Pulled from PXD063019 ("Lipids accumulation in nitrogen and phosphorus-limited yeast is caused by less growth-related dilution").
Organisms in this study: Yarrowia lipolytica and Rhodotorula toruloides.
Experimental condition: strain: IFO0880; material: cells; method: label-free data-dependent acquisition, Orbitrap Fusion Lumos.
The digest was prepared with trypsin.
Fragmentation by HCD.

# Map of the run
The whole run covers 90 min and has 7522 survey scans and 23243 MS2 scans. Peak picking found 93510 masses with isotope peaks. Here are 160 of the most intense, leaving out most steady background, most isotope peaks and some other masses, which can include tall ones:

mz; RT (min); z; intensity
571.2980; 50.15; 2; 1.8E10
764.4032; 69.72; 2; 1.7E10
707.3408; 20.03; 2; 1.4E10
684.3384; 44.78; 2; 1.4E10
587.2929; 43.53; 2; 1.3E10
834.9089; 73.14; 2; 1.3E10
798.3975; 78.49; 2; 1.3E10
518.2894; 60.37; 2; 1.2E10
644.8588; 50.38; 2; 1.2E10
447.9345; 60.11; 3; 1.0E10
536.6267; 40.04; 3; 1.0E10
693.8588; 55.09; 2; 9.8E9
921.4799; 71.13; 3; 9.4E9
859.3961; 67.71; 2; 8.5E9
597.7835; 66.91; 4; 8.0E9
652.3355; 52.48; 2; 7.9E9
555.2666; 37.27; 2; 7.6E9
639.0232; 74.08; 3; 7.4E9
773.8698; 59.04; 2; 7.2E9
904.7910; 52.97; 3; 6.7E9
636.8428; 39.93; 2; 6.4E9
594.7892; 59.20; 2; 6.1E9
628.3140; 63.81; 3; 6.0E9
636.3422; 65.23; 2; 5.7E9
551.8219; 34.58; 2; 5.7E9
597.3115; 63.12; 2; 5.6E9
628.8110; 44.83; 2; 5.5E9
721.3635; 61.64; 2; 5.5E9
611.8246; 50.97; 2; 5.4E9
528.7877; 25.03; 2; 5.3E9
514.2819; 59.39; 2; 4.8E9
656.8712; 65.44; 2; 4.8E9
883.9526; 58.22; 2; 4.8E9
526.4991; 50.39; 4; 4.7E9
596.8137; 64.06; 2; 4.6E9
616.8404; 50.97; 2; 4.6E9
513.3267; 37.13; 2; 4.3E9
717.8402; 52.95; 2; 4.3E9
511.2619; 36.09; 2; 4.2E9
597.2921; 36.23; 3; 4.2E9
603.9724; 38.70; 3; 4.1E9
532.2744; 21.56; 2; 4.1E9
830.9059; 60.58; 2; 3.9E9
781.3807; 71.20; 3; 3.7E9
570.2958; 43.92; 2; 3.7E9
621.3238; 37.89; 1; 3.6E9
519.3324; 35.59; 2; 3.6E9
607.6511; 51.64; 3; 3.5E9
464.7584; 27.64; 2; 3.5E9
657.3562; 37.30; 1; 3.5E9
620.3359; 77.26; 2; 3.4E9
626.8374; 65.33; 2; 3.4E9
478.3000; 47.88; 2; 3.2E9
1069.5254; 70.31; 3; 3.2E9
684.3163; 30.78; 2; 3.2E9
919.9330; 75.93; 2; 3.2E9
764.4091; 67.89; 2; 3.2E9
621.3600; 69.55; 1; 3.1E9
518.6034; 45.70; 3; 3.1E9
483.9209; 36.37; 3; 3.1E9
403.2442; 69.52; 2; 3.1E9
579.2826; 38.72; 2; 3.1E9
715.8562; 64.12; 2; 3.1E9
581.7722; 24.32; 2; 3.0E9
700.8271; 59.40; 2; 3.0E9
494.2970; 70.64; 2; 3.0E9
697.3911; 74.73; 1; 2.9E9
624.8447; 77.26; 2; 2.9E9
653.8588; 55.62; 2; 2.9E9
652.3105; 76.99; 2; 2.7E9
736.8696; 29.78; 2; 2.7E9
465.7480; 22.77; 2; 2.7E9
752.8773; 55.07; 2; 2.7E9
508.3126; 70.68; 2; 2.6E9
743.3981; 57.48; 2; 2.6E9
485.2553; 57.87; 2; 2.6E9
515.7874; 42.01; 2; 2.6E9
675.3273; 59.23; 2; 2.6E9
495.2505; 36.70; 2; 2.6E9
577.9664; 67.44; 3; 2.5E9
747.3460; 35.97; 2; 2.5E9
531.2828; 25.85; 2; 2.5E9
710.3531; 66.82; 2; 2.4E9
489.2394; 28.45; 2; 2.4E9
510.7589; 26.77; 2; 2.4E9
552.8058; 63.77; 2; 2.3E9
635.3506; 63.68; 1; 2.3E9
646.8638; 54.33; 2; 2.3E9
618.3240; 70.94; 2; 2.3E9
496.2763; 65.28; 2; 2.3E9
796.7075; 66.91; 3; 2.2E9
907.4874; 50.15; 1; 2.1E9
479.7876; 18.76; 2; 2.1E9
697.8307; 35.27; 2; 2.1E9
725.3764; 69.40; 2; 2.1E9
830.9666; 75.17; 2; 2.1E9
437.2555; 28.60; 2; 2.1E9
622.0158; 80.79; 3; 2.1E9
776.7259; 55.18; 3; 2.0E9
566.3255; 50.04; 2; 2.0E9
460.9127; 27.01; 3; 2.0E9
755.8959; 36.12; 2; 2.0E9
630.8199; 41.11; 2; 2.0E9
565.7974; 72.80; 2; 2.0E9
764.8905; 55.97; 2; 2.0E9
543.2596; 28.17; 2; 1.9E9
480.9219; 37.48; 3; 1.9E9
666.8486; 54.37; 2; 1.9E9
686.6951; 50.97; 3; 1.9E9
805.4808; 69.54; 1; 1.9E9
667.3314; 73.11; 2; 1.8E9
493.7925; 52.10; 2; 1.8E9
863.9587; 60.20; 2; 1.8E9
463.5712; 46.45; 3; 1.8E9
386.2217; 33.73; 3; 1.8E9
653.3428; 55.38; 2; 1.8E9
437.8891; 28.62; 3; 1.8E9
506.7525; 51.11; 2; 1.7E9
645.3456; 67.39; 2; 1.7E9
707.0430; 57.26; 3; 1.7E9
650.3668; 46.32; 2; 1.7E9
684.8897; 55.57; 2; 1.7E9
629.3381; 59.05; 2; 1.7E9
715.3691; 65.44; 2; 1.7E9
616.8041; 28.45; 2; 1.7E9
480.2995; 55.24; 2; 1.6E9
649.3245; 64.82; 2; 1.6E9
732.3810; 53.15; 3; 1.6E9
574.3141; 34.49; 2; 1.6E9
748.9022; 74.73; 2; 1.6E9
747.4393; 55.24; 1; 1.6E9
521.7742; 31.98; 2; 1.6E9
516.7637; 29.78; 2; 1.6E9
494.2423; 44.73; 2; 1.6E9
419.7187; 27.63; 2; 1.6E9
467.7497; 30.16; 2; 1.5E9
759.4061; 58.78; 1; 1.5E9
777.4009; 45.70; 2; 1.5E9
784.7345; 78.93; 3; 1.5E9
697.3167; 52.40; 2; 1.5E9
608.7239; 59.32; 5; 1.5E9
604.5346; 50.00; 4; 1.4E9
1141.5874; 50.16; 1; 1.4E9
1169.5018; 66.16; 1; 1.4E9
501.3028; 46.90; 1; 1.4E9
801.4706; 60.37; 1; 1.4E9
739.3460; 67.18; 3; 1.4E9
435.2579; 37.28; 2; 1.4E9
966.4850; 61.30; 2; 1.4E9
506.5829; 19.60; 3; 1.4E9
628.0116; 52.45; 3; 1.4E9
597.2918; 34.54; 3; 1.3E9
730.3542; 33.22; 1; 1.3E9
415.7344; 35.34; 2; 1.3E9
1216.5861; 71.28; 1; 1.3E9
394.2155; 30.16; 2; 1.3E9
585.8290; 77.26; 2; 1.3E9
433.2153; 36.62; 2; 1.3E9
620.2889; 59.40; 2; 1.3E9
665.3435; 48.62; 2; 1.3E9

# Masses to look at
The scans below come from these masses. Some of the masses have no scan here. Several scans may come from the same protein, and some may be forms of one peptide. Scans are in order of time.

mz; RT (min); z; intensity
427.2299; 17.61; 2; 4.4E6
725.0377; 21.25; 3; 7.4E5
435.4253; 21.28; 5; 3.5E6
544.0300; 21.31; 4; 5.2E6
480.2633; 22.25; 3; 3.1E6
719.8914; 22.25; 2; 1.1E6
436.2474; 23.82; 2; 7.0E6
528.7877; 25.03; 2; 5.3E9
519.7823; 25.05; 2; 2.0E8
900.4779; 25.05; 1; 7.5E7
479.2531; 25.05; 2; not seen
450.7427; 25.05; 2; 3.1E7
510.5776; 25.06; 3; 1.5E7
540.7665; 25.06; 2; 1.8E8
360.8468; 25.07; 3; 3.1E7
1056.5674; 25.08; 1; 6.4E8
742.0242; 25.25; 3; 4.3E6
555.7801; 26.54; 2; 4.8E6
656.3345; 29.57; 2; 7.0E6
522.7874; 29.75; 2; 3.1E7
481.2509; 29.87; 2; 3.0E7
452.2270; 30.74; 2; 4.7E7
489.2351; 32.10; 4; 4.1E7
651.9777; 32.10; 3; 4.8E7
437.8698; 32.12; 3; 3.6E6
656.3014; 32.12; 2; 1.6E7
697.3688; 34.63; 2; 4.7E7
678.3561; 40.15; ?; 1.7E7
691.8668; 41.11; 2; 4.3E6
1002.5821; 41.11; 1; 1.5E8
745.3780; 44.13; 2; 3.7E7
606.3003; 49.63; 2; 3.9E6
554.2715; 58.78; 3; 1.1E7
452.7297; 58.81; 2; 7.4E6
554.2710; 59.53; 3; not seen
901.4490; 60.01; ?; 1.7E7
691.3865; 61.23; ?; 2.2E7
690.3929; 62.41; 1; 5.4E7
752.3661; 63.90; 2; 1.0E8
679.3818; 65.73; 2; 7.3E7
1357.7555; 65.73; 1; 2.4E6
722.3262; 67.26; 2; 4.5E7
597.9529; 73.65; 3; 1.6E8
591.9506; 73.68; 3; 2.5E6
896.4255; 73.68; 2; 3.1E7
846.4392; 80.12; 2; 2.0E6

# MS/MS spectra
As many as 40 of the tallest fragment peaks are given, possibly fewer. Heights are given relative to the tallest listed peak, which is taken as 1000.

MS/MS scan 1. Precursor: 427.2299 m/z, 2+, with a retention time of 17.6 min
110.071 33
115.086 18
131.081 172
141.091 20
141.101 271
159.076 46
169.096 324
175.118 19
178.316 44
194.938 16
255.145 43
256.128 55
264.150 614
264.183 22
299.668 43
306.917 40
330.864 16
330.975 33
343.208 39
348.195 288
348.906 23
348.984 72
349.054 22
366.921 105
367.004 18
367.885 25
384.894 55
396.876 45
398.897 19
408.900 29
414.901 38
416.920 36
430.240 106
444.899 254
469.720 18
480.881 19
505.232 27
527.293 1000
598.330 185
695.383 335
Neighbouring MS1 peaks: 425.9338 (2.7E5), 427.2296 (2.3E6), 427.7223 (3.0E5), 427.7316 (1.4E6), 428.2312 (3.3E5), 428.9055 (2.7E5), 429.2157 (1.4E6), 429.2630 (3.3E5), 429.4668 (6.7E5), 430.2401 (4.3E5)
Top hit: ASPASAPPR (60%)
Interpreted peaks:
131.081,a2
141.101,int PA-28
159.076,b2
169.096,int PA
175.118,y1
255.145,y2-17
256.128,b3
264.150,y5(2+)
299.668,y6(2+)
348.195,y7(2+)
527.293,y5
598.330,y6
695.383,y7

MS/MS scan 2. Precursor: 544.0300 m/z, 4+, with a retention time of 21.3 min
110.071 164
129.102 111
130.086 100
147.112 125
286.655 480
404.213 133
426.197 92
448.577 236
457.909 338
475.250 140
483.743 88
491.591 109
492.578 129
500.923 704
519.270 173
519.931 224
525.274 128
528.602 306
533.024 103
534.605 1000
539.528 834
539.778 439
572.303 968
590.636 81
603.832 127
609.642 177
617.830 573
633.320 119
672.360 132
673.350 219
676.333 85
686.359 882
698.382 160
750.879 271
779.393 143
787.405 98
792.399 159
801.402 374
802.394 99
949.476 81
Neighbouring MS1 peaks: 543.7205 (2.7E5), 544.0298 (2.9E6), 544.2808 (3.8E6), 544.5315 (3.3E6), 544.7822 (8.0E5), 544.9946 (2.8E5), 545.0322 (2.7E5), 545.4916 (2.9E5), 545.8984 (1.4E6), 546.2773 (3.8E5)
Top hit: ILRGEEPDRPAHETPAGAEK (99%)
Interpreted peaks:
110.071,imm. H
129.102,y1-18
130.086,y1-17
147.112,y1
286.655,y6(2+)
404.213,y4
426.197,int PAGAE
457.909,b12(3+)
475.250,y5
492.578,y14(3+)
500.923,b13(3+)
525.274,b9-17(2+)
534.605,b14(3+)
539.528,precursor-18(4+)
539.778,precursor-17(4+)
572.303,y6
590.636,b16(3+)
609.642,b17(3+)
617.830,b11(2+)
633.320,b18(3+)
673.350,y7
676.333,b19(3+)
686.359,b12(2+)
698.382,b6
750.879,b13(2+)
792.399,b14-18(2+)
801.402,b14(2+)
802.394,y8
949.476,b18(2+)

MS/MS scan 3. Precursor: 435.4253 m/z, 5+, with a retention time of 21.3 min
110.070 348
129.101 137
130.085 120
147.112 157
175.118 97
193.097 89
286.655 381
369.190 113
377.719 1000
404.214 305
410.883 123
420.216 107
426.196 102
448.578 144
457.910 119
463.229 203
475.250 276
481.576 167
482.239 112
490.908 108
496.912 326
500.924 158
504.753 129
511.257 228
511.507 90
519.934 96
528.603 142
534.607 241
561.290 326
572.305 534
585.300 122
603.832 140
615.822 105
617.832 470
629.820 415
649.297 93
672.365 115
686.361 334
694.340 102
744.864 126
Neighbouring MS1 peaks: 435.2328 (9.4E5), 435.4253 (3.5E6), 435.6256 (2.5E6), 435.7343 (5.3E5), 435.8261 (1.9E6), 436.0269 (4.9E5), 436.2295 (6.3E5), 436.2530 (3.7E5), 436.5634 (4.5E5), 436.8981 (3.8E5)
Same neutral mass as scan 2, in a different charge state and at about the same time. Recurring here: scan 2's b12(3+), b13(3+), b14(3+), y1, y4, y5, y6 and y6(2+).
Top hit: ILRGEEPDRPAHETPAGAEK (90%)
Interpreted peaks:
110.070,imm. H
129.101,y1-18
130.085,y1-17
147.112,y1
286.655,y6(2+)
369.190,int PDR
404.214,y4
426.196,int PAGAE
457.910,b12(3+)
475.250,y5
500.924,b13(3+)
534.607,b14(3+)
572.305,y6
617.832,b11(2+)
686.361,b12(2+)

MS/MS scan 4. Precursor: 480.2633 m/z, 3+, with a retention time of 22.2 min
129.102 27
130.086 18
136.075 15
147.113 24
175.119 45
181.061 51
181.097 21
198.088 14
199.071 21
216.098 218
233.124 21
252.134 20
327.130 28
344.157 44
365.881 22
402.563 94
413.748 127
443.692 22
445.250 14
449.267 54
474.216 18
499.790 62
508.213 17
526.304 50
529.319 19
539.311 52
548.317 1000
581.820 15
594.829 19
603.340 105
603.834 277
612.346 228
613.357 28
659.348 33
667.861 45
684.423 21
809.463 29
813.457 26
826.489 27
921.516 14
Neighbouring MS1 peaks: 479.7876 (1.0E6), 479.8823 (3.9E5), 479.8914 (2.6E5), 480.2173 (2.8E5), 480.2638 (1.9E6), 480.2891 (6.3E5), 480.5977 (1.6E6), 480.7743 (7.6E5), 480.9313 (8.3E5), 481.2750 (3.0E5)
Top hit: SQQPTAPVTPTRR (99%)
Interpreted peaks:
175.119,y1
198.088,b2-18
199.071,b2-17
216.098,b2
327.130,b3-17
344.157,b3
365.881,y10(3+)
413.748,y7(2+)
449.267,y8(2+)
499.790,y9(2+)
529.319,y4
539.311,y10-18(2+)
548.317,y10(2+)
603.340,y11-18(2+)
603.834,y11-17(2+)
612.346,y11(2+)
667.861,y12-17(2+)
809.463,y7-17
826.489,y7

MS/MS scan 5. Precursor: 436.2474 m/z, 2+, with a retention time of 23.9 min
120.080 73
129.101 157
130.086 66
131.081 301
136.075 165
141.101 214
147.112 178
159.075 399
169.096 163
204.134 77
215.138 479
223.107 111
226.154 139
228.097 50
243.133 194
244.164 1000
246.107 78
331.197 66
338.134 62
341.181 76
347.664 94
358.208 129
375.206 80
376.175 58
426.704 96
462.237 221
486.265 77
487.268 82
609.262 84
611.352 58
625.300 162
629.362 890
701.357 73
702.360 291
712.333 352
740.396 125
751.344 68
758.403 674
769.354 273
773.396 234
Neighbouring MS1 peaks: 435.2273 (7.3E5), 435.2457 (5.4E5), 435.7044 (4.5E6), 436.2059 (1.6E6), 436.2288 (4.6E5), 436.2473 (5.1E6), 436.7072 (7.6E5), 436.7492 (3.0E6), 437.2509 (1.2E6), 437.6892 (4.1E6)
Top hit: IEGTINPK (99%)
Interpreted peaks:
129.101,y1-18
130.086,y1-17
131.081,int GT-28
147.112,y1
159.075,int GT
215.138,a2
226.154,y2-18
243.133,b2
244.164,y2
341.181,y3-17
358.208,y3
611.352,y6-18
629.362,y6
740.396,y7-18
758.403,y7

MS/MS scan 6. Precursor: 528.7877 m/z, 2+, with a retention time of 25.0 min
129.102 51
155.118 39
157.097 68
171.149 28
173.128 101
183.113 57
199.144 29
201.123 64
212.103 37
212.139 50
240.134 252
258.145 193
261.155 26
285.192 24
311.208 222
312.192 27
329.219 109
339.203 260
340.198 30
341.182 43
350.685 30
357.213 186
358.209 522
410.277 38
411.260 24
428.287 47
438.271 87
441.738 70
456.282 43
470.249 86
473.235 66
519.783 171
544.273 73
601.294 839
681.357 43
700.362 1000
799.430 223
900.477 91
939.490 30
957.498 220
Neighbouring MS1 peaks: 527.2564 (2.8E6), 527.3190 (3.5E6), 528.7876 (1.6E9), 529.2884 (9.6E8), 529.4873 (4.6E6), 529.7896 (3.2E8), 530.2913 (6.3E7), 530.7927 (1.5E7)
Top hit: VGTVVGADPNK (99%)
Interpreted peaks:
129.102,a2
157.097,b2
171.149,int VV-28
173.128,int TV-28
183.113,int TV-18
199.144,int VV
201.123,int TV
212.103,int PN
240.134,b3-18
258.145,b3
261.155,y2
329.219,a4
339.203,b4-18
340.198,y3-18
341.182,y3-17
350.685,y7(2+)
357.213,b4
358.209,y3
428.287,a5
438.271,b5-18
441.738,y9-18(2+)
456.282,b5
470.249,y10-18(2+)
473.235,y4
519.783,precursor-18(2+)
544.273,y5
601.294,y6
681.357,b8-18
700.362,y7
799.430,y8
900.477,y9
939.490,y10-18
957.498,y10

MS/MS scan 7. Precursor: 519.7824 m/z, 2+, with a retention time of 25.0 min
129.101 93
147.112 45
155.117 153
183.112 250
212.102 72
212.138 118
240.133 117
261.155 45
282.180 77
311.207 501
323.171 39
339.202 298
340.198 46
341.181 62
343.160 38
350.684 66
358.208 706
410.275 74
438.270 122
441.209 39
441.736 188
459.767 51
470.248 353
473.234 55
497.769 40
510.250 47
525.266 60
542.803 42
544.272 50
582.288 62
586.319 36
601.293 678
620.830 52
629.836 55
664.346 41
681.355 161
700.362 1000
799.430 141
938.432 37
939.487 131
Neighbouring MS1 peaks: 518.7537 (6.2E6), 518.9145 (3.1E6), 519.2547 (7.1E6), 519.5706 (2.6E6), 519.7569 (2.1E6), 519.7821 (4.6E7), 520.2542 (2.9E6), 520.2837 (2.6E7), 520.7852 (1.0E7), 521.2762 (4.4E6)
Compared with scan 6, the neutral mass is about 18.01 Da lighter. Recurring here: that scan's y2, y3, y4, y5, y6, y7, y7(2+) and y8. Moved by the same mass: that scan's b3 to 240.133, b4 to 339.202, b5 to 438.270, y10 to 939.487.
Top hit: VGT[Dehydrated]VVGADPNK (90%)
Interpreted peaks:
129.101,a2
147.112,y1
155.117,int T[Dehydrated]V-28
183.112,int T[Dehydrated]V
212.102,int PN
212.138,a3
240.133,b3
261.155,y2
282.180,int T[Dehydrated]VV
311.207,a4
339.202,b4
340.198,y3-18
341.181,y3-17
343.160,int VGAD
350.684,y7(2+)
358.208,y3
410.275,a5
438.270,b5
441.736,y9(2+)
470.248,y10(2+)
473.234,y4
544.272,y5
601.293,y6
681.355,b8
700.362,y7
799.430,y8
939.487,y10

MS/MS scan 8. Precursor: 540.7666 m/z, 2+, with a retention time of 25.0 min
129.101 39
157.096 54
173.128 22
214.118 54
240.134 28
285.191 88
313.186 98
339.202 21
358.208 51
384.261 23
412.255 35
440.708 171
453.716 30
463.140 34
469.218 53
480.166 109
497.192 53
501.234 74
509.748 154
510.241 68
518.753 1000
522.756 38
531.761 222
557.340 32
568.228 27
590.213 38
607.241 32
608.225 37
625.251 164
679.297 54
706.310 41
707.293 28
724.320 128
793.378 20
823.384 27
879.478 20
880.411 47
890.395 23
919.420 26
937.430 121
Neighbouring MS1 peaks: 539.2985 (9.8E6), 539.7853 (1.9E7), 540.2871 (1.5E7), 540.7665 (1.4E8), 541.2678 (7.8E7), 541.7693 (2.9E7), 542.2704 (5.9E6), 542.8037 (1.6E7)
Against scan 6, the neutral mass is about 23.96 Da heavier. The peaks in common include scan 6's b2 and y3. Shifted by that mass: that scan's y4 to 497.192, y5 to 568.228, y6 to 625.251, y7 to 724.320, y8 to 823.384.
Top hit: VGTVVGADPNK and an aluminium ion in place of three protons (+23.958 Da), position not fixed by the fragments (90%)
Interpreted peaks:
129.101,a2
157.096,b2
240.134,b3-18
339.202,b4-18
358.208,y3
453.716,y9-18(2+)
480.166,y4-17
497.192,y4
531.761,precursor-18(2+)
568.228,y5
607.241,y6-18
608.225,y6-17
625.251,y6
706.310,y7-18
707.293,y7-17
724.320,y7
823.384,y8

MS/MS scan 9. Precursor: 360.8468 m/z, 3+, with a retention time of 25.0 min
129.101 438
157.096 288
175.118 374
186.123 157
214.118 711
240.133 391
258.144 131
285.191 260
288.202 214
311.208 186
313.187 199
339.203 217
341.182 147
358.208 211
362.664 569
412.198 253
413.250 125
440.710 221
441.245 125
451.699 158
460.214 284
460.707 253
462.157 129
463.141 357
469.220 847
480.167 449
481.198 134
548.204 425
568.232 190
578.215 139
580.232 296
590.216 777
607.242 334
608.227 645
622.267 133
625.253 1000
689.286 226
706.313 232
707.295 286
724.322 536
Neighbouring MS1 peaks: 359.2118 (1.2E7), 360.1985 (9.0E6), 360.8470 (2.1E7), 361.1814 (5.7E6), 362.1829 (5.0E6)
Same neutral mass as scan 8, at another charge and at about the same time. Shared peaks include that scan's b2, y3, y5, y6 and y7.
Top hit: VGTVVGADPNK with an aluminium ion in place of three protons (+23.958 Da); the site is not settled (90%)
Interpreted peaks:
129.101,a2
157.096,b2
240.133,b3-18
258.144,b3
339.203,b4-18
341.182,y3-17
358.208,y3
362.664,y7(2+)
412.198,y8(2+)
480.167,y4-17
568.232,y5
607.242,y6-18
608.227,y6-17
625.253,y6
706.313,y7-18
707.295,y7-17
724.322,y7

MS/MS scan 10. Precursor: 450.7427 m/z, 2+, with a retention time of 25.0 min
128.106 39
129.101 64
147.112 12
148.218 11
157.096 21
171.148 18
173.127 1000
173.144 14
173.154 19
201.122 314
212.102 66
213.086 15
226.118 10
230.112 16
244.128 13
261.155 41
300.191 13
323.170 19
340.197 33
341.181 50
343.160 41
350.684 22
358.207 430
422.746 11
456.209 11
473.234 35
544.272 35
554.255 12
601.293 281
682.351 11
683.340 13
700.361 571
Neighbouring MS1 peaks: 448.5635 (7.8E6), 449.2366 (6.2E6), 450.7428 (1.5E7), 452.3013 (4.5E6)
Against scan 6, the neutral mass is about 156.09 Da lighter. The two peak together, so the shorter may have broken off the longer in the ion source. Recurring here: scan 6's y2, y3, y4, y5, y6, y7 and y7(2+). Shifted by that mass: that scan's b4 to 201.122 (b2 here), b5 to 300.191 (b3 here).
Top hit: TVVGADPNK (99%)
Interpreted peaks:
129.101,y1-18
147.112,y1
157.096,int VG
173.127,a2
201.122,b2
212.102,int PN
213.086,int DP
244.128,y2-17
261.155,y2
300.191,b3
340.197,y3-18
341.181,y3-17
343.160,int VGAD
350.684,y7(2+)
358.207,y3
456.209,y4-17
473.234,y4
544.272,y5
601.293,y6
682.351,y7-18
683.340,y7-17
700.361,y7

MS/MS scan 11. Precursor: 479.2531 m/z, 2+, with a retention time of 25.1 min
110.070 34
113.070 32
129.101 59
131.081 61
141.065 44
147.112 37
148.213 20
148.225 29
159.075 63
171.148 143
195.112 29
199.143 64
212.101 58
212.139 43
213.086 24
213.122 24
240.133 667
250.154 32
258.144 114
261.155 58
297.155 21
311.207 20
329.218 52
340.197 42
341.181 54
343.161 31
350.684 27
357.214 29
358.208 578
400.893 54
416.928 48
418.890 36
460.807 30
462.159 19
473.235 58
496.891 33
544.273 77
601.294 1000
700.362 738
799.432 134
Against scan 10, the neutral mass is about 57.02 Da heavier. Recurring here: that scan's y1, y2, y3, y4, y5, y6, y7 and y7(2+). Moved by the same mass: scan 10's b2 to 258.144 (b3 here), b3 to 357.214 (b4 here).
Top hit: GTVVGADPNK (99%)
Interpreted peaks:
129.101,y1-18
131.081,a2
141.065,b2-18
147.112,y1
159.075,b2
171.148,int VV-28
199.143,int VV
212.101,int PN
213.086,int DP
240.133,b3-18
258.144,b3
261.155,y2
329.218,a4
340.197,y3-18
341.181,y3-17
343.161,int VGAD
350.684,y7(2+)
357.214,b4
358.208,y3
473.235,y4
544.273,y5
601.294,y6
700.362,y7
799.432,y8

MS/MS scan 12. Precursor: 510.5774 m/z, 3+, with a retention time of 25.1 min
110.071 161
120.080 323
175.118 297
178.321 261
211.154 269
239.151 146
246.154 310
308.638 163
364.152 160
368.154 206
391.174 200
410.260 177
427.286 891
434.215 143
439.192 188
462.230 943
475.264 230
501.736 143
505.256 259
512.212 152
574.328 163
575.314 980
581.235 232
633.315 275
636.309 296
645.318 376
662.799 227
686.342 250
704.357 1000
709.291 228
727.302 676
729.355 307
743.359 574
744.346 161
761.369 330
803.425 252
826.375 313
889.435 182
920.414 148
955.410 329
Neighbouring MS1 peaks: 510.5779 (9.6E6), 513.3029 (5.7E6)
Top hit: ASHDTSQVELSEAR (99%)
Interpreted peaks:
110.071,imm. H
175.118,y1
246.154,y2
364.152,b7(2+)
462.230,y4
512.212,b5
575.314,y5
581.235,b6-18
686.342,y12(2+)
704.357,y6
709.291,b7-18
727.302,b7
803.425,y7
826.375,b8
955.410,b9

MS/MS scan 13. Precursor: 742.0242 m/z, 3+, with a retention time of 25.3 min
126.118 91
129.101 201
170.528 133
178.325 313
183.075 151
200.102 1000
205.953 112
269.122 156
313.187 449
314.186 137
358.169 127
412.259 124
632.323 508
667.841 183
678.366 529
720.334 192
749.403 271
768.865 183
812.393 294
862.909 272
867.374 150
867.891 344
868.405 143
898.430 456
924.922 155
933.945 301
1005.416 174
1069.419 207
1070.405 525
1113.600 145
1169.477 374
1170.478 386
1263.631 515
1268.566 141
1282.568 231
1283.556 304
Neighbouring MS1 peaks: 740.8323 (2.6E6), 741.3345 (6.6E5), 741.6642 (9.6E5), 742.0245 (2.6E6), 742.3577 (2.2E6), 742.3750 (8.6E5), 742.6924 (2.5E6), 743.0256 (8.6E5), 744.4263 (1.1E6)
Top hit: ASQAAATSSDAPGSSSVAPATHPR (85%)
Interpreted peaks:
269.122,b3-18
358.169,b4
632.323,y13(2+)
667.841,y14(2+)
678.366,y6
749.403,y7
768.865,y16(2+)
812.393,y17(2+)
862.909,y18(2+)
898.430,y19(2+)
933.945,y20(2+)
1263.631,y13

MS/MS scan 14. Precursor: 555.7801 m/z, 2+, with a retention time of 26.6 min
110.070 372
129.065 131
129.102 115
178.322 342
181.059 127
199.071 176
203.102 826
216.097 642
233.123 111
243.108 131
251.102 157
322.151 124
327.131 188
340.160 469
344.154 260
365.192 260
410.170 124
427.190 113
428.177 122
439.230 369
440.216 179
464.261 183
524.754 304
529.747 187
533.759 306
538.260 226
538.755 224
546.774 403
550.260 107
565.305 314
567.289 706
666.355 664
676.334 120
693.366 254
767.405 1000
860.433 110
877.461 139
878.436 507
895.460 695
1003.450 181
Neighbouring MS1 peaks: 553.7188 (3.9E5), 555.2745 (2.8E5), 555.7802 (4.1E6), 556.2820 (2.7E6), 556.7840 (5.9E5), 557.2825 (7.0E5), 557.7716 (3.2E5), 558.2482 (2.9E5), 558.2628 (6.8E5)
Top hit: TNQTVNIHPS (99%)
Interpreted peaks:
110.070,imm. H
199.071,b2-17
203.102,y2
216.097,b2
243.108,int NQ
322.151,y3-18
327.131,b3-17
340.160,y3
344.154,b3
365.192,int NIH
427.190,b4-18
428.177,b4-17
439.230,y8-18(2+)
464.261,int VNIH
546.774,precursor-18(2+)
550.260,y5-17
567.289,y5
666.355,y6
767.405,y7
878.436,y8-17
895.460,y8

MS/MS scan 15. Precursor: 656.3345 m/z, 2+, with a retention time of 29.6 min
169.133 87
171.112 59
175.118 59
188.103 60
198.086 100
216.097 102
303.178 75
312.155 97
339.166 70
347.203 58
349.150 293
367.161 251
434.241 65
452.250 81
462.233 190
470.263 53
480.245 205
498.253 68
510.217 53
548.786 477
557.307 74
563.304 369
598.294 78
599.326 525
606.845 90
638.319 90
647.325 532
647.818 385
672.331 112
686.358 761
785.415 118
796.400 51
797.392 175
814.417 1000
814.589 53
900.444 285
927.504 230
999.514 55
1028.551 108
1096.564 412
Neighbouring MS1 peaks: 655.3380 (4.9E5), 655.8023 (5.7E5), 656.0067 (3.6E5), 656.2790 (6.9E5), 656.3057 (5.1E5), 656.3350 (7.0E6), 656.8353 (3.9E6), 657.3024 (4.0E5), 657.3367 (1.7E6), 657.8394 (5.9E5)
Top hit: EGPTLQSPAQQR (99%)
Interpreted peaks:
175.118,y1
188.103,int QS-28
198.086,int QS-18
216.097,int QS
303.178,y2
367.161,b4-18
470.263,a5
480.245,b5-18
498.253,b5
563.304,y10(2+)
599.326,y5
647.325,precursor-18(2+)
647.818,precursor-17(2+)
686.358,y6
796.400,y7-18
797.392,y7-17
814.417,y7
927.504,y8
1028.551,y9

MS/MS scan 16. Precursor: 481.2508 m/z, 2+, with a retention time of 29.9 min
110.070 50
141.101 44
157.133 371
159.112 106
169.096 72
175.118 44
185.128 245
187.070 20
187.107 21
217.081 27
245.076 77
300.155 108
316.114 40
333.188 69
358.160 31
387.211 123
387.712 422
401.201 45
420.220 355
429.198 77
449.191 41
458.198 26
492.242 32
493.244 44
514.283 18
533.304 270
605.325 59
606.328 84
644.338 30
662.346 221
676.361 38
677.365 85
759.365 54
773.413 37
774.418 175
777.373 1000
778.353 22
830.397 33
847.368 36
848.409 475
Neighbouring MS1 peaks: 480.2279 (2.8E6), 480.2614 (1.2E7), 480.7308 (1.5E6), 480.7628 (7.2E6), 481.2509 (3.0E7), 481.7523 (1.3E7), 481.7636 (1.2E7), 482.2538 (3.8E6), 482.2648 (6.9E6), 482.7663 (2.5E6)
Top hit: LADELSSAR (99%)
Interpreted peaks:
157.133,a2
175.118,y1
185.128,b2
187.070,int AD
217.081,int DE-28
245.076,int DE
300.155,b3
316.114,int ADE
333.188,y3
358.160,int DEL
401.201,a4
420.220,y4
429.198,b4
533.304,y5
644.338,y6-18
662.346,y6
759.365,y7-18
777.373,y7
830.397,y8-18
848.409,y8
Further peaks fit a co-eluting peptide: SVPAIESTR/2 at m/z 480.26, with b2 187.107, y4 492.242, y5 605.325, y6 676.361, y7 773.413

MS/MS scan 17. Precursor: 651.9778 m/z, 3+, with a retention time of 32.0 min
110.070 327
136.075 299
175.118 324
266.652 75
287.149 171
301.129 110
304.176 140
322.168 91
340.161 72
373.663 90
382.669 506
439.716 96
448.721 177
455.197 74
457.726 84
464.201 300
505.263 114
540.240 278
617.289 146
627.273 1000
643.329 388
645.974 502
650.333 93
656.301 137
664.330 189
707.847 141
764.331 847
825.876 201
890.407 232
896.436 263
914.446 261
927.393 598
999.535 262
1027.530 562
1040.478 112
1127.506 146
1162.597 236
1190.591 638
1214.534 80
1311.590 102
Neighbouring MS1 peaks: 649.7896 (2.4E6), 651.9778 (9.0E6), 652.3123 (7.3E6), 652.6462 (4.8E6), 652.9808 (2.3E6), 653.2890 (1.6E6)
Top hit: FRPNQPSSIYHSSYDR (99%)
Interpreted peaks:
110.070,imm. H
136.075,imm. Y
175.118,y1
287.149,b2-17
301.129,int YH
304.176,b2
322.168,b5(2+)
340.161,int PNQ
373.663,y6-18(2+)
382.669,y6(2+)
448.721,b8-18(2+)
455.197,y7-18(2+)
457.726,b8(2+)
464.201,y7(2+)
505.263,b9-18(2+)
540.240,y4
627.273,y5
643.329,b5
645.974,precursor-18(3+)
656.301,y11(2+)
664.330,b11(2+)
707.847,b12(2+)
764.331,y6
825.876,y14(2+)
890.407,b15(2+)
896.436,b8-18
914.446,b8
927.393,y7
999.535,a9
1027.530,b9
1040.478,y8
1127.506,y9
1162.597,a10
1190.591,b10
1214.534,y10
1311.590,y11

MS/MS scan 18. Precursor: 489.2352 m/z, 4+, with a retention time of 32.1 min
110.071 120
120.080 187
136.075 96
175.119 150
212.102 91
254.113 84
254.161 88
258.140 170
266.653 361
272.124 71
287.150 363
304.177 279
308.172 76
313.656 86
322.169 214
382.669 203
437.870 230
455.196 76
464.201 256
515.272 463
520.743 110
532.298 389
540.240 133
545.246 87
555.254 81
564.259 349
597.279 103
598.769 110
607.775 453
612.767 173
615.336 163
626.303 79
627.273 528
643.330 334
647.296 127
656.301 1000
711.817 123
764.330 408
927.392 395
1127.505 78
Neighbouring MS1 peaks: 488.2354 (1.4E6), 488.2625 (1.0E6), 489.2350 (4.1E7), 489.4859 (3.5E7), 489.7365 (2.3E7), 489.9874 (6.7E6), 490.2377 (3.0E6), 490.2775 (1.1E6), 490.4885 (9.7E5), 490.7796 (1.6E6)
The same neutral mass as scan 17, at another charge and at about the same time. Shared peaks include that scan's y4, y5, y6, y6(2+), y7, y7(2+), y9 and y11(2+).
Top hit: FRPNQPSSIYHSSYDR (99%)
Interpreted peaks:
110.071,imm. H
120.080,imm. F
136.075,imm. Y
175.119,y1
212.102,int PN
254.113,int PSS-18
254.161,int RP
258.140,b4(2+)
272.124,int PSS
287.150,b2-17
304.177,b2
313.656,b5-17(2+)
322.169,b5(2+)
382.669,y6(2+)
437.870,y11(3+)
455.196,y7-18(2+)
464.201,y7(2+)
515.272,b4
520.743,y8(2+)
540.240,y4
555.254,y9-18(2+)
564.259,y9(2+)
598.769,y10-18(2+)
607.775,y10(2+)
615.336,a5
626.303,b5-17
627.273,y5
643.330,b5
647.296,y11-18(2+)
656.301,y11(2+)
711.817,y12-17(2+)
764.330,y6
927.392,y7
1127.505,y9

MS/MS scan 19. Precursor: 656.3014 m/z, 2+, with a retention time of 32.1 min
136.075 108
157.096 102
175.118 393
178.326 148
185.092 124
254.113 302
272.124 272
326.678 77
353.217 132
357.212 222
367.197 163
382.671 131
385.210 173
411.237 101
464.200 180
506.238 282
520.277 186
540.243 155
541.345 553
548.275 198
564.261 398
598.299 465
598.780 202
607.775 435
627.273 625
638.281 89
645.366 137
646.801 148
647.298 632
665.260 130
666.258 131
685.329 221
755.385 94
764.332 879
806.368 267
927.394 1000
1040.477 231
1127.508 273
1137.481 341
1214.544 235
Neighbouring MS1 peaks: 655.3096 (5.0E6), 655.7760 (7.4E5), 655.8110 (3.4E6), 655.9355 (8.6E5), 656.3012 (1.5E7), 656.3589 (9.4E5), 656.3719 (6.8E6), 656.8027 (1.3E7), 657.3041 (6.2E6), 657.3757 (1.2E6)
Against scan 17, the neutral mass is about 642.32 Da lighter. The two peak together, so the shorter may have broken off the longer in the ion source. The peaks in common include scan 17's y5, y6, y6(2+), y7, y7(2+), y8, y9 and y10. Moved by the same mass: that scan's b8 to 272.124 (b3 here), b9 to 385.210 (b4 here), b10 to 548.275 (b5 here).
Top hit: PSSIYHSSYDR (99%)
Interpreted peaks:
136.075,imm. Y
157.096,a2
175.118,y1
185.092,b2
254.113,b3-18
272.124,b3
357.212,a4
367.197,b4-18
382.671,y6(2+)
385.210,b4
464.200,y7(2+)
520.277,a5
540.243,y4
548.275,b5
564.261,y9(2+)
607.775,y10(2+)
627.273,y5
647.298,precursor-18(2+)
685.329,b6
764.332,y6
927.394,y7
1040.477,y8
1127.508,y9
1137.481,b10
1214.544,y10

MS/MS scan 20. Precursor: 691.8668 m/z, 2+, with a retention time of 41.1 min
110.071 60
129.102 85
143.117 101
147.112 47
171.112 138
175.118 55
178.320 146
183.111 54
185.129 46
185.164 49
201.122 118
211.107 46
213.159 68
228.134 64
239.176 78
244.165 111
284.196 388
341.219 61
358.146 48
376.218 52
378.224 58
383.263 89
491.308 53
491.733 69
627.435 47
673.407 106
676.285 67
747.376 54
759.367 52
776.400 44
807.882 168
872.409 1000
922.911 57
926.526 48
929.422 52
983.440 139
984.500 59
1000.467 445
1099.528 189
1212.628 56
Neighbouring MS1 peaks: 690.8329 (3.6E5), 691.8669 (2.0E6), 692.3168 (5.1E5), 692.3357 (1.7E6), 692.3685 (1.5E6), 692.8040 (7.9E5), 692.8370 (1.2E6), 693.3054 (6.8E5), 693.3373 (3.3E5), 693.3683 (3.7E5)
Top hit: AVLVQPVNEEER (99%)
Interpreted peaks:
143.117,a2
171.112,b2
175.118,y1
185.164,int VL-28
213.159,int VL
228.134,int VQ
284.196,b3
341.219,int LVQ
383.263,b4
491.733,y8-18(2+)
676.285,y5
872.409,y7
983.440,y8-17
1000.467,y8
1099.528,y9
1212.628,y10

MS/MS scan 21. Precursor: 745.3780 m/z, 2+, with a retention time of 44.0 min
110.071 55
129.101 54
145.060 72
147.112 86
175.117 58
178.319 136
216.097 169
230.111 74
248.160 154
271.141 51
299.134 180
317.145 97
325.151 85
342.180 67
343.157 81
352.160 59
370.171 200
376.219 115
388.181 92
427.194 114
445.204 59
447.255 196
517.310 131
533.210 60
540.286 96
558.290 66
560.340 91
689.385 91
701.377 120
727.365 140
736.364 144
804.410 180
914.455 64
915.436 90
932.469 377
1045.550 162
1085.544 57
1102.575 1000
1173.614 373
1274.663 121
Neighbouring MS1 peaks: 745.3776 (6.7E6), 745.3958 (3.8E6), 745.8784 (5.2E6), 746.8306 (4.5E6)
Top hit: SGATAGLQDELAQTK (99%)
Interpreted peaks:
129.101,y1-18
145.060,b2
147.112,y1
216.097,b3
230.111,int QT
248.160,y2
299.134,b4-18
317.145,b4
370.171,b5-18
376.219,y3
388.181,b5
427.194,b6-18
445.204,b6
447.255,y4
558.290,b7
560.340,y5
689.385,y6
736.364,precursor-18(2+)
804.410,y7
914.455,y8-18
915.436,y8-17
932.469,y8
1045.550,y9
1085.544,y10-17
1102.575,y10
1173.614,y11
1274.663,y12

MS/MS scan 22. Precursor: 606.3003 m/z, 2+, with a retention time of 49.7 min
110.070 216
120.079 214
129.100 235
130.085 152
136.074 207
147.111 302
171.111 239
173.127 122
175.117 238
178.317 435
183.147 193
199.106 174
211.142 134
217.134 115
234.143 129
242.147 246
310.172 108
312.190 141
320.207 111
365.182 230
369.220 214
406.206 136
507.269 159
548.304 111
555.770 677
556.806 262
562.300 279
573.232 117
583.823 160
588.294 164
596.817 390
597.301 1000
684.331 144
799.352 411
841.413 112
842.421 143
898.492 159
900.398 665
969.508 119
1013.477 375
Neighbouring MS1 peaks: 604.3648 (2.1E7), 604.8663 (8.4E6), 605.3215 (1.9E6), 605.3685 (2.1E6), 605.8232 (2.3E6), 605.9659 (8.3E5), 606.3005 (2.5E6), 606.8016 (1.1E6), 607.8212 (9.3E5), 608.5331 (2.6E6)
Top hit: TPLTDSTWYK (99%)
Interpreted peaks:
129.100,y1-18
130.085,y1-17
136.074,imm. Y
147.111,y1
171.111,a2
183.147,int PL-28
199.106,b2
211.142,int PL
310.172,y2
312.190,b3
555.770,y9(2+)
597.301,y4
684.331,y5
799.352,y6
900.398,y7
1013.477,y8

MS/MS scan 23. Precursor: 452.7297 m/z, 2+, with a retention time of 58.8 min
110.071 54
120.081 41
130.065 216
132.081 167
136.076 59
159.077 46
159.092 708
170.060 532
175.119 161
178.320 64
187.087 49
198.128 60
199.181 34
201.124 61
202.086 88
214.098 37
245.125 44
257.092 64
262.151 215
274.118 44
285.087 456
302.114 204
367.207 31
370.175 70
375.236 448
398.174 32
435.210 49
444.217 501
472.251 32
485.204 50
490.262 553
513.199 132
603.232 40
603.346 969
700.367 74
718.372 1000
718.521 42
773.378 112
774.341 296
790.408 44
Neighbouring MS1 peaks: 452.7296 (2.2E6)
Top hit: WDLDLSR (99%)
Interpreted peaks:
159.092,imm. W
175.119,y1
201.124,int LS
245.125,y2-17
262.151,y2
274.118,a2
302.114,b2
375.236,y3
444.217,precursor-17(2+)
472.251,y4-18
490.262,y4
603.346,y5
700.367,y6-18
718.372,y6

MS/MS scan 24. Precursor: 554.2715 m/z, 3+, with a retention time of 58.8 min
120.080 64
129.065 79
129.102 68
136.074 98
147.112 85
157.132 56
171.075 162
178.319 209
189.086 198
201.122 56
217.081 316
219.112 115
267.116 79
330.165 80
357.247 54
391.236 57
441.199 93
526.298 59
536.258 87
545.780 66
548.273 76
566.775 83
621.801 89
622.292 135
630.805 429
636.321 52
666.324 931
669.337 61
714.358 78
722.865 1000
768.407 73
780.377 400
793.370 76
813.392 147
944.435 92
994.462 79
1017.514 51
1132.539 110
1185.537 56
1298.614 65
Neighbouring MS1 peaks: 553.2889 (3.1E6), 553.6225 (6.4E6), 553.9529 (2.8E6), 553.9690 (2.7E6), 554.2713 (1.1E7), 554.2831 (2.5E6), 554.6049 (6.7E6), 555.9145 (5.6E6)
Top hit: TDLAQDC[Nethylmaleimide]FREPLK (99%)
Interpreted peaks:
120.080,imm. F
129.102,y1-18
147.112,y1
189.086,a2
217.081,b2
330.165,b3
357.247,y3
566.775,y8(2+)
621.801,y9-18(2+)
622.292,y9-17(2+)
630.805,y9(2+)
666.324,y10(2+)
714.358,y11-17(2+)
722.865,y11(2+)
780.377,y12(2+)
1017.514,y7
1132.539,y8

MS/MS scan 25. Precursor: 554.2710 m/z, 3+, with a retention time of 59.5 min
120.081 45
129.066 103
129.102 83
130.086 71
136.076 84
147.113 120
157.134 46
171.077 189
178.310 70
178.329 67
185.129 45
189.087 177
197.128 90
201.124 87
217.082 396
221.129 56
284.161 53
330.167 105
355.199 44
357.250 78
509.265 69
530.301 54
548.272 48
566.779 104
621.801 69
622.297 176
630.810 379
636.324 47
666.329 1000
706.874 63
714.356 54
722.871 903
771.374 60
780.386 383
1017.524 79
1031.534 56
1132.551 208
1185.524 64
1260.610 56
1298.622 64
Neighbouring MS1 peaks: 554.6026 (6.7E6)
Same precursor as scan 24. The peaks in common include scan 24's y3, y7, y8, y8(2+), y9(2+), y10(2+), y11(2+) and y12(2+).
Top hit: TDLAQDC[Nethylmaleimide]FREPLK (99%)
Interpreted peaks:
120.081,imm. F
129.102,y1-18
130.086,y1-17
147.113,y1
157.134,int LA-28
185.129,int LA
189.087,a2
217.082,b2
330.167,b3
357.250,y3
509.265,y7(2+)
548.272,precursor-18(3+)
566.779,y8(2+)
621.801,y9-18(2+)
622.297,y9-17(2+)
630.810,y9(2+)
666.329,y10(2+)
714.356,y11-17(2+)
722.871,y11(2+)
771.374,y12-18(2+)
780.386,y12(2+)
1017.524,y7
1132.551,y8
1260.610,y9

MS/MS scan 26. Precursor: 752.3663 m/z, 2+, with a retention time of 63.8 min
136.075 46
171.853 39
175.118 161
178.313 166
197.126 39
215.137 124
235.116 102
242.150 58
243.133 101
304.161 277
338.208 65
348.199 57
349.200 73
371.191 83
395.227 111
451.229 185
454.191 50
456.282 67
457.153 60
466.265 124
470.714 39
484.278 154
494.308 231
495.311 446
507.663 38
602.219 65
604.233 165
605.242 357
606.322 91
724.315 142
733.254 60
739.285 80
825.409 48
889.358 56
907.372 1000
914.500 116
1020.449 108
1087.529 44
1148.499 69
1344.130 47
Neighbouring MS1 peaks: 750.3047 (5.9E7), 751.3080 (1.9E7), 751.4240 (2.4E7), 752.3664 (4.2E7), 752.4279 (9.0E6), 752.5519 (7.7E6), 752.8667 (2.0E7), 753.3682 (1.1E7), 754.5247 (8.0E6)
Top hit: ELLGAIPAHC[Trioxidation]FER (90%)
Interpreted peaks:
175.118,y1
215.137,a2
242.150,int LGA
243.133,b2
304.161,y2
338.208,b3-18
395.227,b4-18
451.229,y3
454.191,y7(2+)
456.282,a5
466.265,b5-18
484.278,b5
602.219,y4
739.285,y5
889.358,y7-18
907.372,y7
1020.449,y8
1148.499,y10

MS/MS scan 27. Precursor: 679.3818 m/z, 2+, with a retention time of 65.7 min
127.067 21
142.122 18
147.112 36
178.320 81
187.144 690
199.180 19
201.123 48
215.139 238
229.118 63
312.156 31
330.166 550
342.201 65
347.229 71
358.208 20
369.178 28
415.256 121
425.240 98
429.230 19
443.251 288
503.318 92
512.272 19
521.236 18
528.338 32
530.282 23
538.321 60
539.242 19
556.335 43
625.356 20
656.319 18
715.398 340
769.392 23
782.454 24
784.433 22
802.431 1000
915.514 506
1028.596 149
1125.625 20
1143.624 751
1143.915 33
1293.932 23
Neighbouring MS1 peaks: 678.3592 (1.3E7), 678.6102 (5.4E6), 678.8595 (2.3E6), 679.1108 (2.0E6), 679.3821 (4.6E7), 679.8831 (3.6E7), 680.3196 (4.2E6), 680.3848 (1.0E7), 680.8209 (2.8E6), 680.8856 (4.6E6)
Top hit: TIDLISPDGVTVK (99%)
Interpreted peaks:
147.112,y1
187.144,a2
201.123,int IS
215.139,b2
229.118,int ID
312.156,b3-18
330.166,b3
342.201,int IDL
347.229,y3
369.178,int PDGV
415.256,a4
425.240,b4-18
443.251,b4
503.318,y5
528.338,a5
538.321,b5-18
556.335,b5
625.356,b6-18
715.398,y7
802.431,y8
915.514,y9
1028.596,y10
1143.624,y11

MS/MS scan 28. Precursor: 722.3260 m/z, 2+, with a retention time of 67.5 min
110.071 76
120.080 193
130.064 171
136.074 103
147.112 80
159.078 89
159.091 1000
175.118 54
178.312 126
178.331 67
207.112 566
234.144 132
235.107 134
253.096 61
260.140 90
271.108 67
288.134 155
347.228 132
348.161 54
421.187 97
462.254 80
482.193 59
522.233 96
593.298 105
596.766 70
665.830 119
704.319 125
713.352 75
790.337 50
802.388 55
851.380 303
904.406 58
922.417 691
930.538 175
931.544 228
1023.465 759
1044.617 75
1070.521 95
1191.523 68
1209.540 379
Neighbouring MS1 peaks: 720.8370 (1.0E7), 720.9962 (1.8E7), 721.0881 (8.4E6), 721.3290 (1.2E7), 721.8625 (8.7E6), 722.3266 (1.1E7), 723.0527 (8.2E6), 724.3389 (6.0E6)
Top hit: not identified

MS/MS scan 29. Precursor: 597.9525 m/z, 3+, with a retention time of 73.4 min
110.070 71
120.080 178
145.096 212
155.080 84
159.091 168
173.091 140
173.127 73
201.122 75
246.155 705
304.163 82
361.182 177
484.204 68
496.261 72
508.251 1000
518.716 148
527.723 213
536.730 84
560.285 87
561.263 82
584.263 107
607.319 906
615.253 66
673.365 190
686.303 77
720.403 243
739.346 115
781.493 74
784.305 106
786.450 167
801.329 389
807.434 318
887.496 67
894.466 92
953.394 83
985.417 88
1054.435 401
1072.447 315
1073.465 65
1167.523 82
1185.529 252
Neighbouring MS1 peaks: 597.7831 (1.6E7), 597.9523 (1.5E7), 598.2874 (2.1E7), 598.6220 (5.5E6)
Top hit: WTNHFDPSSLVFDAR (99%)
Interpreted peaks:
110.070,imm. H
120.080,imm. F
159.091,imm. W
173.127,int SL-28
201.122,int SL
246.155,y2
304.163,y5(2+)
361.182,y3
484.204,b8-18(2+)
496.261,y9(2+)
508.251,y4
527.723,b9-18(2+)
536.730,b9(2+)
584.263,b10-18(2+)
607.319,y5
686.303,b5
720.403,y6
784.305,b6-17
801.329,b6
807.434,y7
894.466,y8
985.417,b8
1054.435,b9-18
1072.447,b9
1167.523,b10-18
1185.529,b10

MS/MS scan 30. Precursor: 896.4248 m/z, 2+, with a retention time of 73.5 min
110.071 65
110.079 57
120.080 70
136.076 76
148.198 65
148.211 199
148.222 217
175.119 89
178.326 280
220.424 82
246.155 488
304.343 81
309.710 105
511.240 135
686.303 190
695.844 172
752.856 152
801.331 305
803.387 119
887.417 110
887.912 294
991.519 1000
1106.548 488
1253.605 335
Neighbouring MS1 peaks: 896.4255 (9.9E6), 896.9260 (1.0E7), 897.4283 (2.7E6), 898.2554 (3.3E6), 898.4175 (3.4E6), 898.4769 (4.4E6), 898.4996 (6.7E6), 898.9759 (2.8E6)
Same neutral mass as scan 29, in a different charge state and at about the same time. The peaks in common include scan 29's b5, b6 and y2.
Top hit: WTNHFDPSSLVFDAR (99%)
Interpreted peaks:
110.071,imm. H
120.080,imm. F
175.119,y1
246.155,y2
686.303,b5
695.844,y12(2+)
752.856,y13(2+)
801.331,b6
803.387,y14(2+)
887.417,precursor-18(2+)
887.912,precursor-17(2+)
991.519,y9
1106.548,y10
1253.605,y11

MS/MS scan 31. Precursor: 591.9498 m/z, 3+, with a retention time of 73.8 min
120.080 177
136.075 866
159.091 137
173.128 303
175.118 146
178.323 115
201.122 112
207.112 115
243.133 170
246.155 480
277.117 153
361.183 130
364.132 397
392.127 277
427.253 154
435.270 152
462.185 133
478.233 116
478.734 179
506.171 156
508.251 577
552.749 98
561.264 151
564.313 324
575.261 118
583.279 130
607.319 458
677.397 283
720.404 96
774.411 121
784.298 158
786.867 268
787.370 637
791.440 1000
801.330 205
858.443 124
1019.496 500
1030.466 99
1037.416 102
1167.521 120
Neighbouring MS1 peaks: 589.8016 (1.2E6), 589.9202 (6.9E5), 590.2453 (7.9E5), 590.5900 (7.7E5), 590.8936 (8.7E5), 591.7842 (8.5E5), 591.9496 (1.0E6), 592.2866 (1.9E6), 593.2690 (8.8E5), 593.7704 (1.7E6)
Top hit: WTNHFDPS[Dehydrated]SLVFDAR (45%); WTNHFDPSS[Dehydrated]LVFDAR (45%)
The site of the modification is ambiguous.
Interpreted peaks (top candidate):
120.080,imm. F
159.091,imm. W
175.118,y1
246.155,y2
361.183,y3
508.251,y4
575.261,b10-18(2+)
607.319,y5
720.404,y6
784.298,b6-17
801.330,b6
858.443,y8-18
1037.416,b9-17
1167.521,b10

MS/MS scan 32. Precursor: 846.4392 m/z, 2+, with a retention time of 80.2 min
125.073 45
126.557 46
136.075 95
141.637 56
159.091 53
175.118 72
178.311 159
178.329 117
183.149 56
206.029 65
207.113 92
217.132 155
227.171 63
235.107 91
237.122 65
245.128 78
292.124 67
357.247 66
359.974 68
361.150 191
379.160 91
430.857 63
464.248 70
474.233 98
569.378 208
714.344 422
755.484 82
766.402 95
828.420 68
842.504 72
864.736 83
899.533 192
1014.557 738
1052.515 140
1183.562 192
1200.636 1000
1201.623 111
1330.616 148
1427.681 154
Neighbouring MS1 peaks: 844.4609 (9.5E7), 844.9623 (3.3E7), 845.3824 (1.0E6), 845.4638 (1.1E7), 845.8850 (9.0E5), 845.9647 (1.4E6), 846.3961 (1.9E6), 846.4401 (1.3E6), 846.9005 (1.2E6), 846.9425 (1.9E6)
Top hit: AYGSIWDGSSVPLLAR (99%)
Interpreted peaks:
136.075,imm. Y
159.091,imm. W
175.118,y1
207.113,a2
235.107,b2
292.124,b3
361.150,b4-18
379.160,b4
474.233,b5-18
569.378,y5
755.484,y7
842.504,y8
899.533,y9
1014.557,y10
1200.636,y11

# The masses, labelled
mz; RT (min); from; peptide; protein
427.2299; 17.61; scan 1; ASPASAPPR (uncertain); Uncharacterized protein (A0A2T0AAD6), if the peptide is right
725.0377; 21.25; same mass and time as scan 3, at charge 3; ILRGEEPDRPAHETPAGAEK; Phospholipase D1 (A0A2T0AAG6)
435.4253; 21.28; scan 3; ILRGEEPDRPAHETPAGAEK; Phospholipase D1 (A0A2T0AAG6)
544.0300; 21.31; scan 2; ILRGEEPDRPAHETPAGAEK; Phospholipase D1 (A0A2T0AAG6)
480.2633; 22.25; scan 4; SQQPTAPVTPTRR; Uncharacterized protein (A0A2T0AAD6)
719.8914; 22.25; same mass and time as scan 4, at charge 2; SQQPTAPVTPTRR; Uncharacterized protein (A0A2T0AAD6)
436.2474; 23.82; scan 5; IEGTINPK; RNA helicase (A0A061AD61)
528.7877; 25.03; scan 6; VGTVVGADPNK; Thioredoxin (A0A0K3C808)
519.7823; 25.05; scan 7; VGT[Dehydrated]VVGADPNK; Thioredoxin (A0A0K3C808)
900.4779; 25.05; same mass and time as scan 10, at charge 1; TVVGADPNK; Thioredoxin (A0A0K3C808)
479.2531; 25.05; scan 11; GTVVGADPNK; Thioredoxin (A0A0K3C808)
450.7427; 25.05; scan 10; TVVGADPNK; Thioredoxin (A0A0K3C808)
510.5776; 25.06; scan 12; ASHDTSQVELSEAR; Uncharacterized protein (A0A2T0AAD6)
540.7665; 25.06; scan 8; VGTVVGADPNK and an aluminium ion in place of three protons (+23.958 Da), position not fixed by the fragments; Thioredoxin (A0A0K3C808)
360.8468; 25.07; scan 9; VGTVVGADPNK with an aluminium ion in place of three protons (+23.958 Da); the site is not settled; Thioredoxin (A0A0K3C808)
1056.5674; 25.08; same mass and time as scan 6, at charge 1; VGTVVGADPNK; Thioredoxin (A0A0K3C808)
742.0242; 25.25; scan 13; ASQAAATSSDAPGSSSVAPATHPR; FGENESH: predicted gene_2.465 protein (A0A0K3CA79)
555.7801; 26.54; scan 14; TNQTVNIHPS; RNA helicase (A0A061AD61)
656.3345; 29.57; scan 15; EGPTLQSPAQQR; Phospholipase D1 (A0A2T0AAG6)
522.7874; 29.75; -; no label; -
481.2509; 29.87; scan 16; LADELSSAR; Uncharacterized protein (A0A2T0AAD6)
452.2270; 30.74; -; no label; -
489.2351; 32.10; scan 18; FRPNQPSSIYHSSYDR; DNA damage-binding protein CMR1 (A0A0K3CGR6)
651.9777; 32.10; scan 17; FRPNQPSSIYHSSYDR; DNA damage-binding protein CMR1 (A0A0K3CGR6)
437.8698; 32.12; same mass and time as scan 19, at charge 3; PSSIYHSSYDR; DNA damage-binding protein CMR1 (A0A0K3CGR6)
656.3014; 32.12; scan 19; PSSIYHSSYDR; DNA damage-binding protein CMR1 (A0A0K3CGR6)
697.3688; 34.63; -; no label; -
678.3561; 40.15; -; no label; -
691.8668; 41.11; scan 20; AVLVQPVNEEER; Proteophosphoglycan ppg4 (A0A0K3CPG4)
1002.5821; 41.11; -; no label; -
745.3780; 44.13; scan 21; SGATAGLQDELAQTK; Uncharacterized protein (A0A2T0AAD6)
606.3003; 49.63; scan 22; TPLTDSTWYK; FGENESH: predicted gene_2.465 protein (A0A0K3CA79)
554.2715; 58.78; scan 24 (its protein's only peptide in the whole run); TDLAQDC[Nethylmaleimide]FREPLK; CP-type G domain-containing protein (A0A0K3C784) (rests on one peptide)
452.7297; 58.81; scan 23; WDLDLSR; a variant or close relative of Proteophosphoglycan ppg4 (A0A0K3CPG4)
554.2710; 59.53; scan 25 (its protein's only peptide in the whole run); TDLAQDC[Nethylmaleimide]FREPLK; CP-type G domain-containing protein (A0A0K3C784) (rests on one peptide)
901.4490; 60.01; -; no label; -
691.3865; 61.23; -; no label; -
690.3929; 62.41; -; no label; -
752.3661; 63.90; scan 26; ELLGAIPAHC[Trioxidation]FER; BY PROTMAP: gi|472580437|gb|EMS18237.1| delta-12 fatty acid desaturase [Rhodosporidium toruloides NP11] gi|647395144|emb|CDR36347.1| RHTO0S02e00760g1_1 [Rhodosporidium toruloides] (A0A0K3CBP2)
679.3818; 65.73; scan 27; TIDLISPDGVTVK; DNA damage-binding protein CMR1 (A0A0K3CGR6)
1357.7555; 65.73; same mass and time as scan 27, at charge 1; TIDLISPDGVTVK; DNA damage-binding protein CMR1 (A0A0K3CGR6)
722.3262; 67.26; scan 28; no label; -
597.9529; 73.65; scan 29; WTNHFDPSSLVFDAR; BY PROTMAP: gi|472580437|gb|EMS18237.1| delta-12 fatty acid desaturase [Rhodosporidium toruloides NP11] gi|647395144|emb|CDR36347.1| RHTO0S02e00760g1_1 [Rhodosporidium toruloides] (A0A0K3CBP2)
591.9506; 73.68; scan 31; WTNHFDPS[Dehydrated]SLVFDAR (site uncertain); BY PROTMAP: gi|472580437|gb|EMS18237.1| delta-12 fatty acid desaturase [Rhodosporidium toruloides NP11] gi|647395144|emb|CDR36347.1| RHTO0S02e00760g1_1 [Rhodosporidium toruloides] (A0A0K3CBP2)
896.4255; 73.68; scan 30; WTNHFDPSSLVFDAR; BY PROTMAP: gi|472580437|gb|EMS18237.1| delta-12 fatty acid desaturase [Rhodosporidium toruloides NP11] gi|647395144|emb|CDR36347.1| RHTO0S02e00760g1_1 [Rhodosporidium toruloides] (A0A0K3CBP2)
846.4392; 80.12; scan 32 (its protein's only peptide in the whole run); AYGSIWDGSSVPLLAR; RHTO0S06e05952g1_1 (A0A061AX23) (rests on one peptide)

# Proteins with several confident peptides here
- Scans 2, 3 and 15: 2 peptides of Phospholipase D1 (AAT19DRAFT_14023, A0A2T0AAG6). These scans cover residues 354-373 and 1602-1613 of its 2078 residues.
- Scans 4, 12, 16 and 21: 4 peptides of Uncharacterized protein (AAT19DRAFT_13996, A0A2T0AAD6). These scans cover residues 417-425, 919-932, 1155-1169 and 1676-1688 of its 1822 residues. Scan 1 may belong here too.
- Scans 5 and 14: 2 peptides of RNA helicase (RHTO0S_01e00298g, A0A061AD61). These scans cover residues 428-435 and 1029-1038 of its 1115 residues.
- Scans 6, 7, 8, 9, 10 and 11: 3 peptides of Thioredoxin (FGENESH: predicted gene_1.491, A0A0K3C808). These scans cover residues 86-96 of its 108 residues.
- Scans 13 and 22: 2 peptides of FGENESH: predicted gene_2.465 protein (FGENESH: predicted gene_2.465, A0A0K3CA79). These scans cover residues 2-25 and 342-351 of its 1129 residues.
- Scans 17, 18, 19 and 27: 3 peptides of DNA damage-binding protein CMR1 (FGENESH: predicted gene_7.409, A0A0K3CGR6). These scans cover residues 1303-1318 and 1525-1537 of its 1583 residues.
- Scans 20 and 23: 2 peptides of Proteophosphoglycan ppg4 (FGENESH: predicted gene_18.31, A0A0K3CPG4) or of its close relatives.
- Scans 26, 29, 30 and 31: 2 peptides of BY PROTMAP: gi|472580437|gb|EMS18237.1| delta-12 fatty acid desaturase [Rhodosporidium toruloides NP11] gi|647395144|emb|CDR36347.1| RHTO0S02e00760g1_1 [Rhodosporidium toruloides] (FGENESH: predicted gene_1.422, A0A0K3CBP2). These scans cover residues 57-69 and 256-270 of its 451 residues.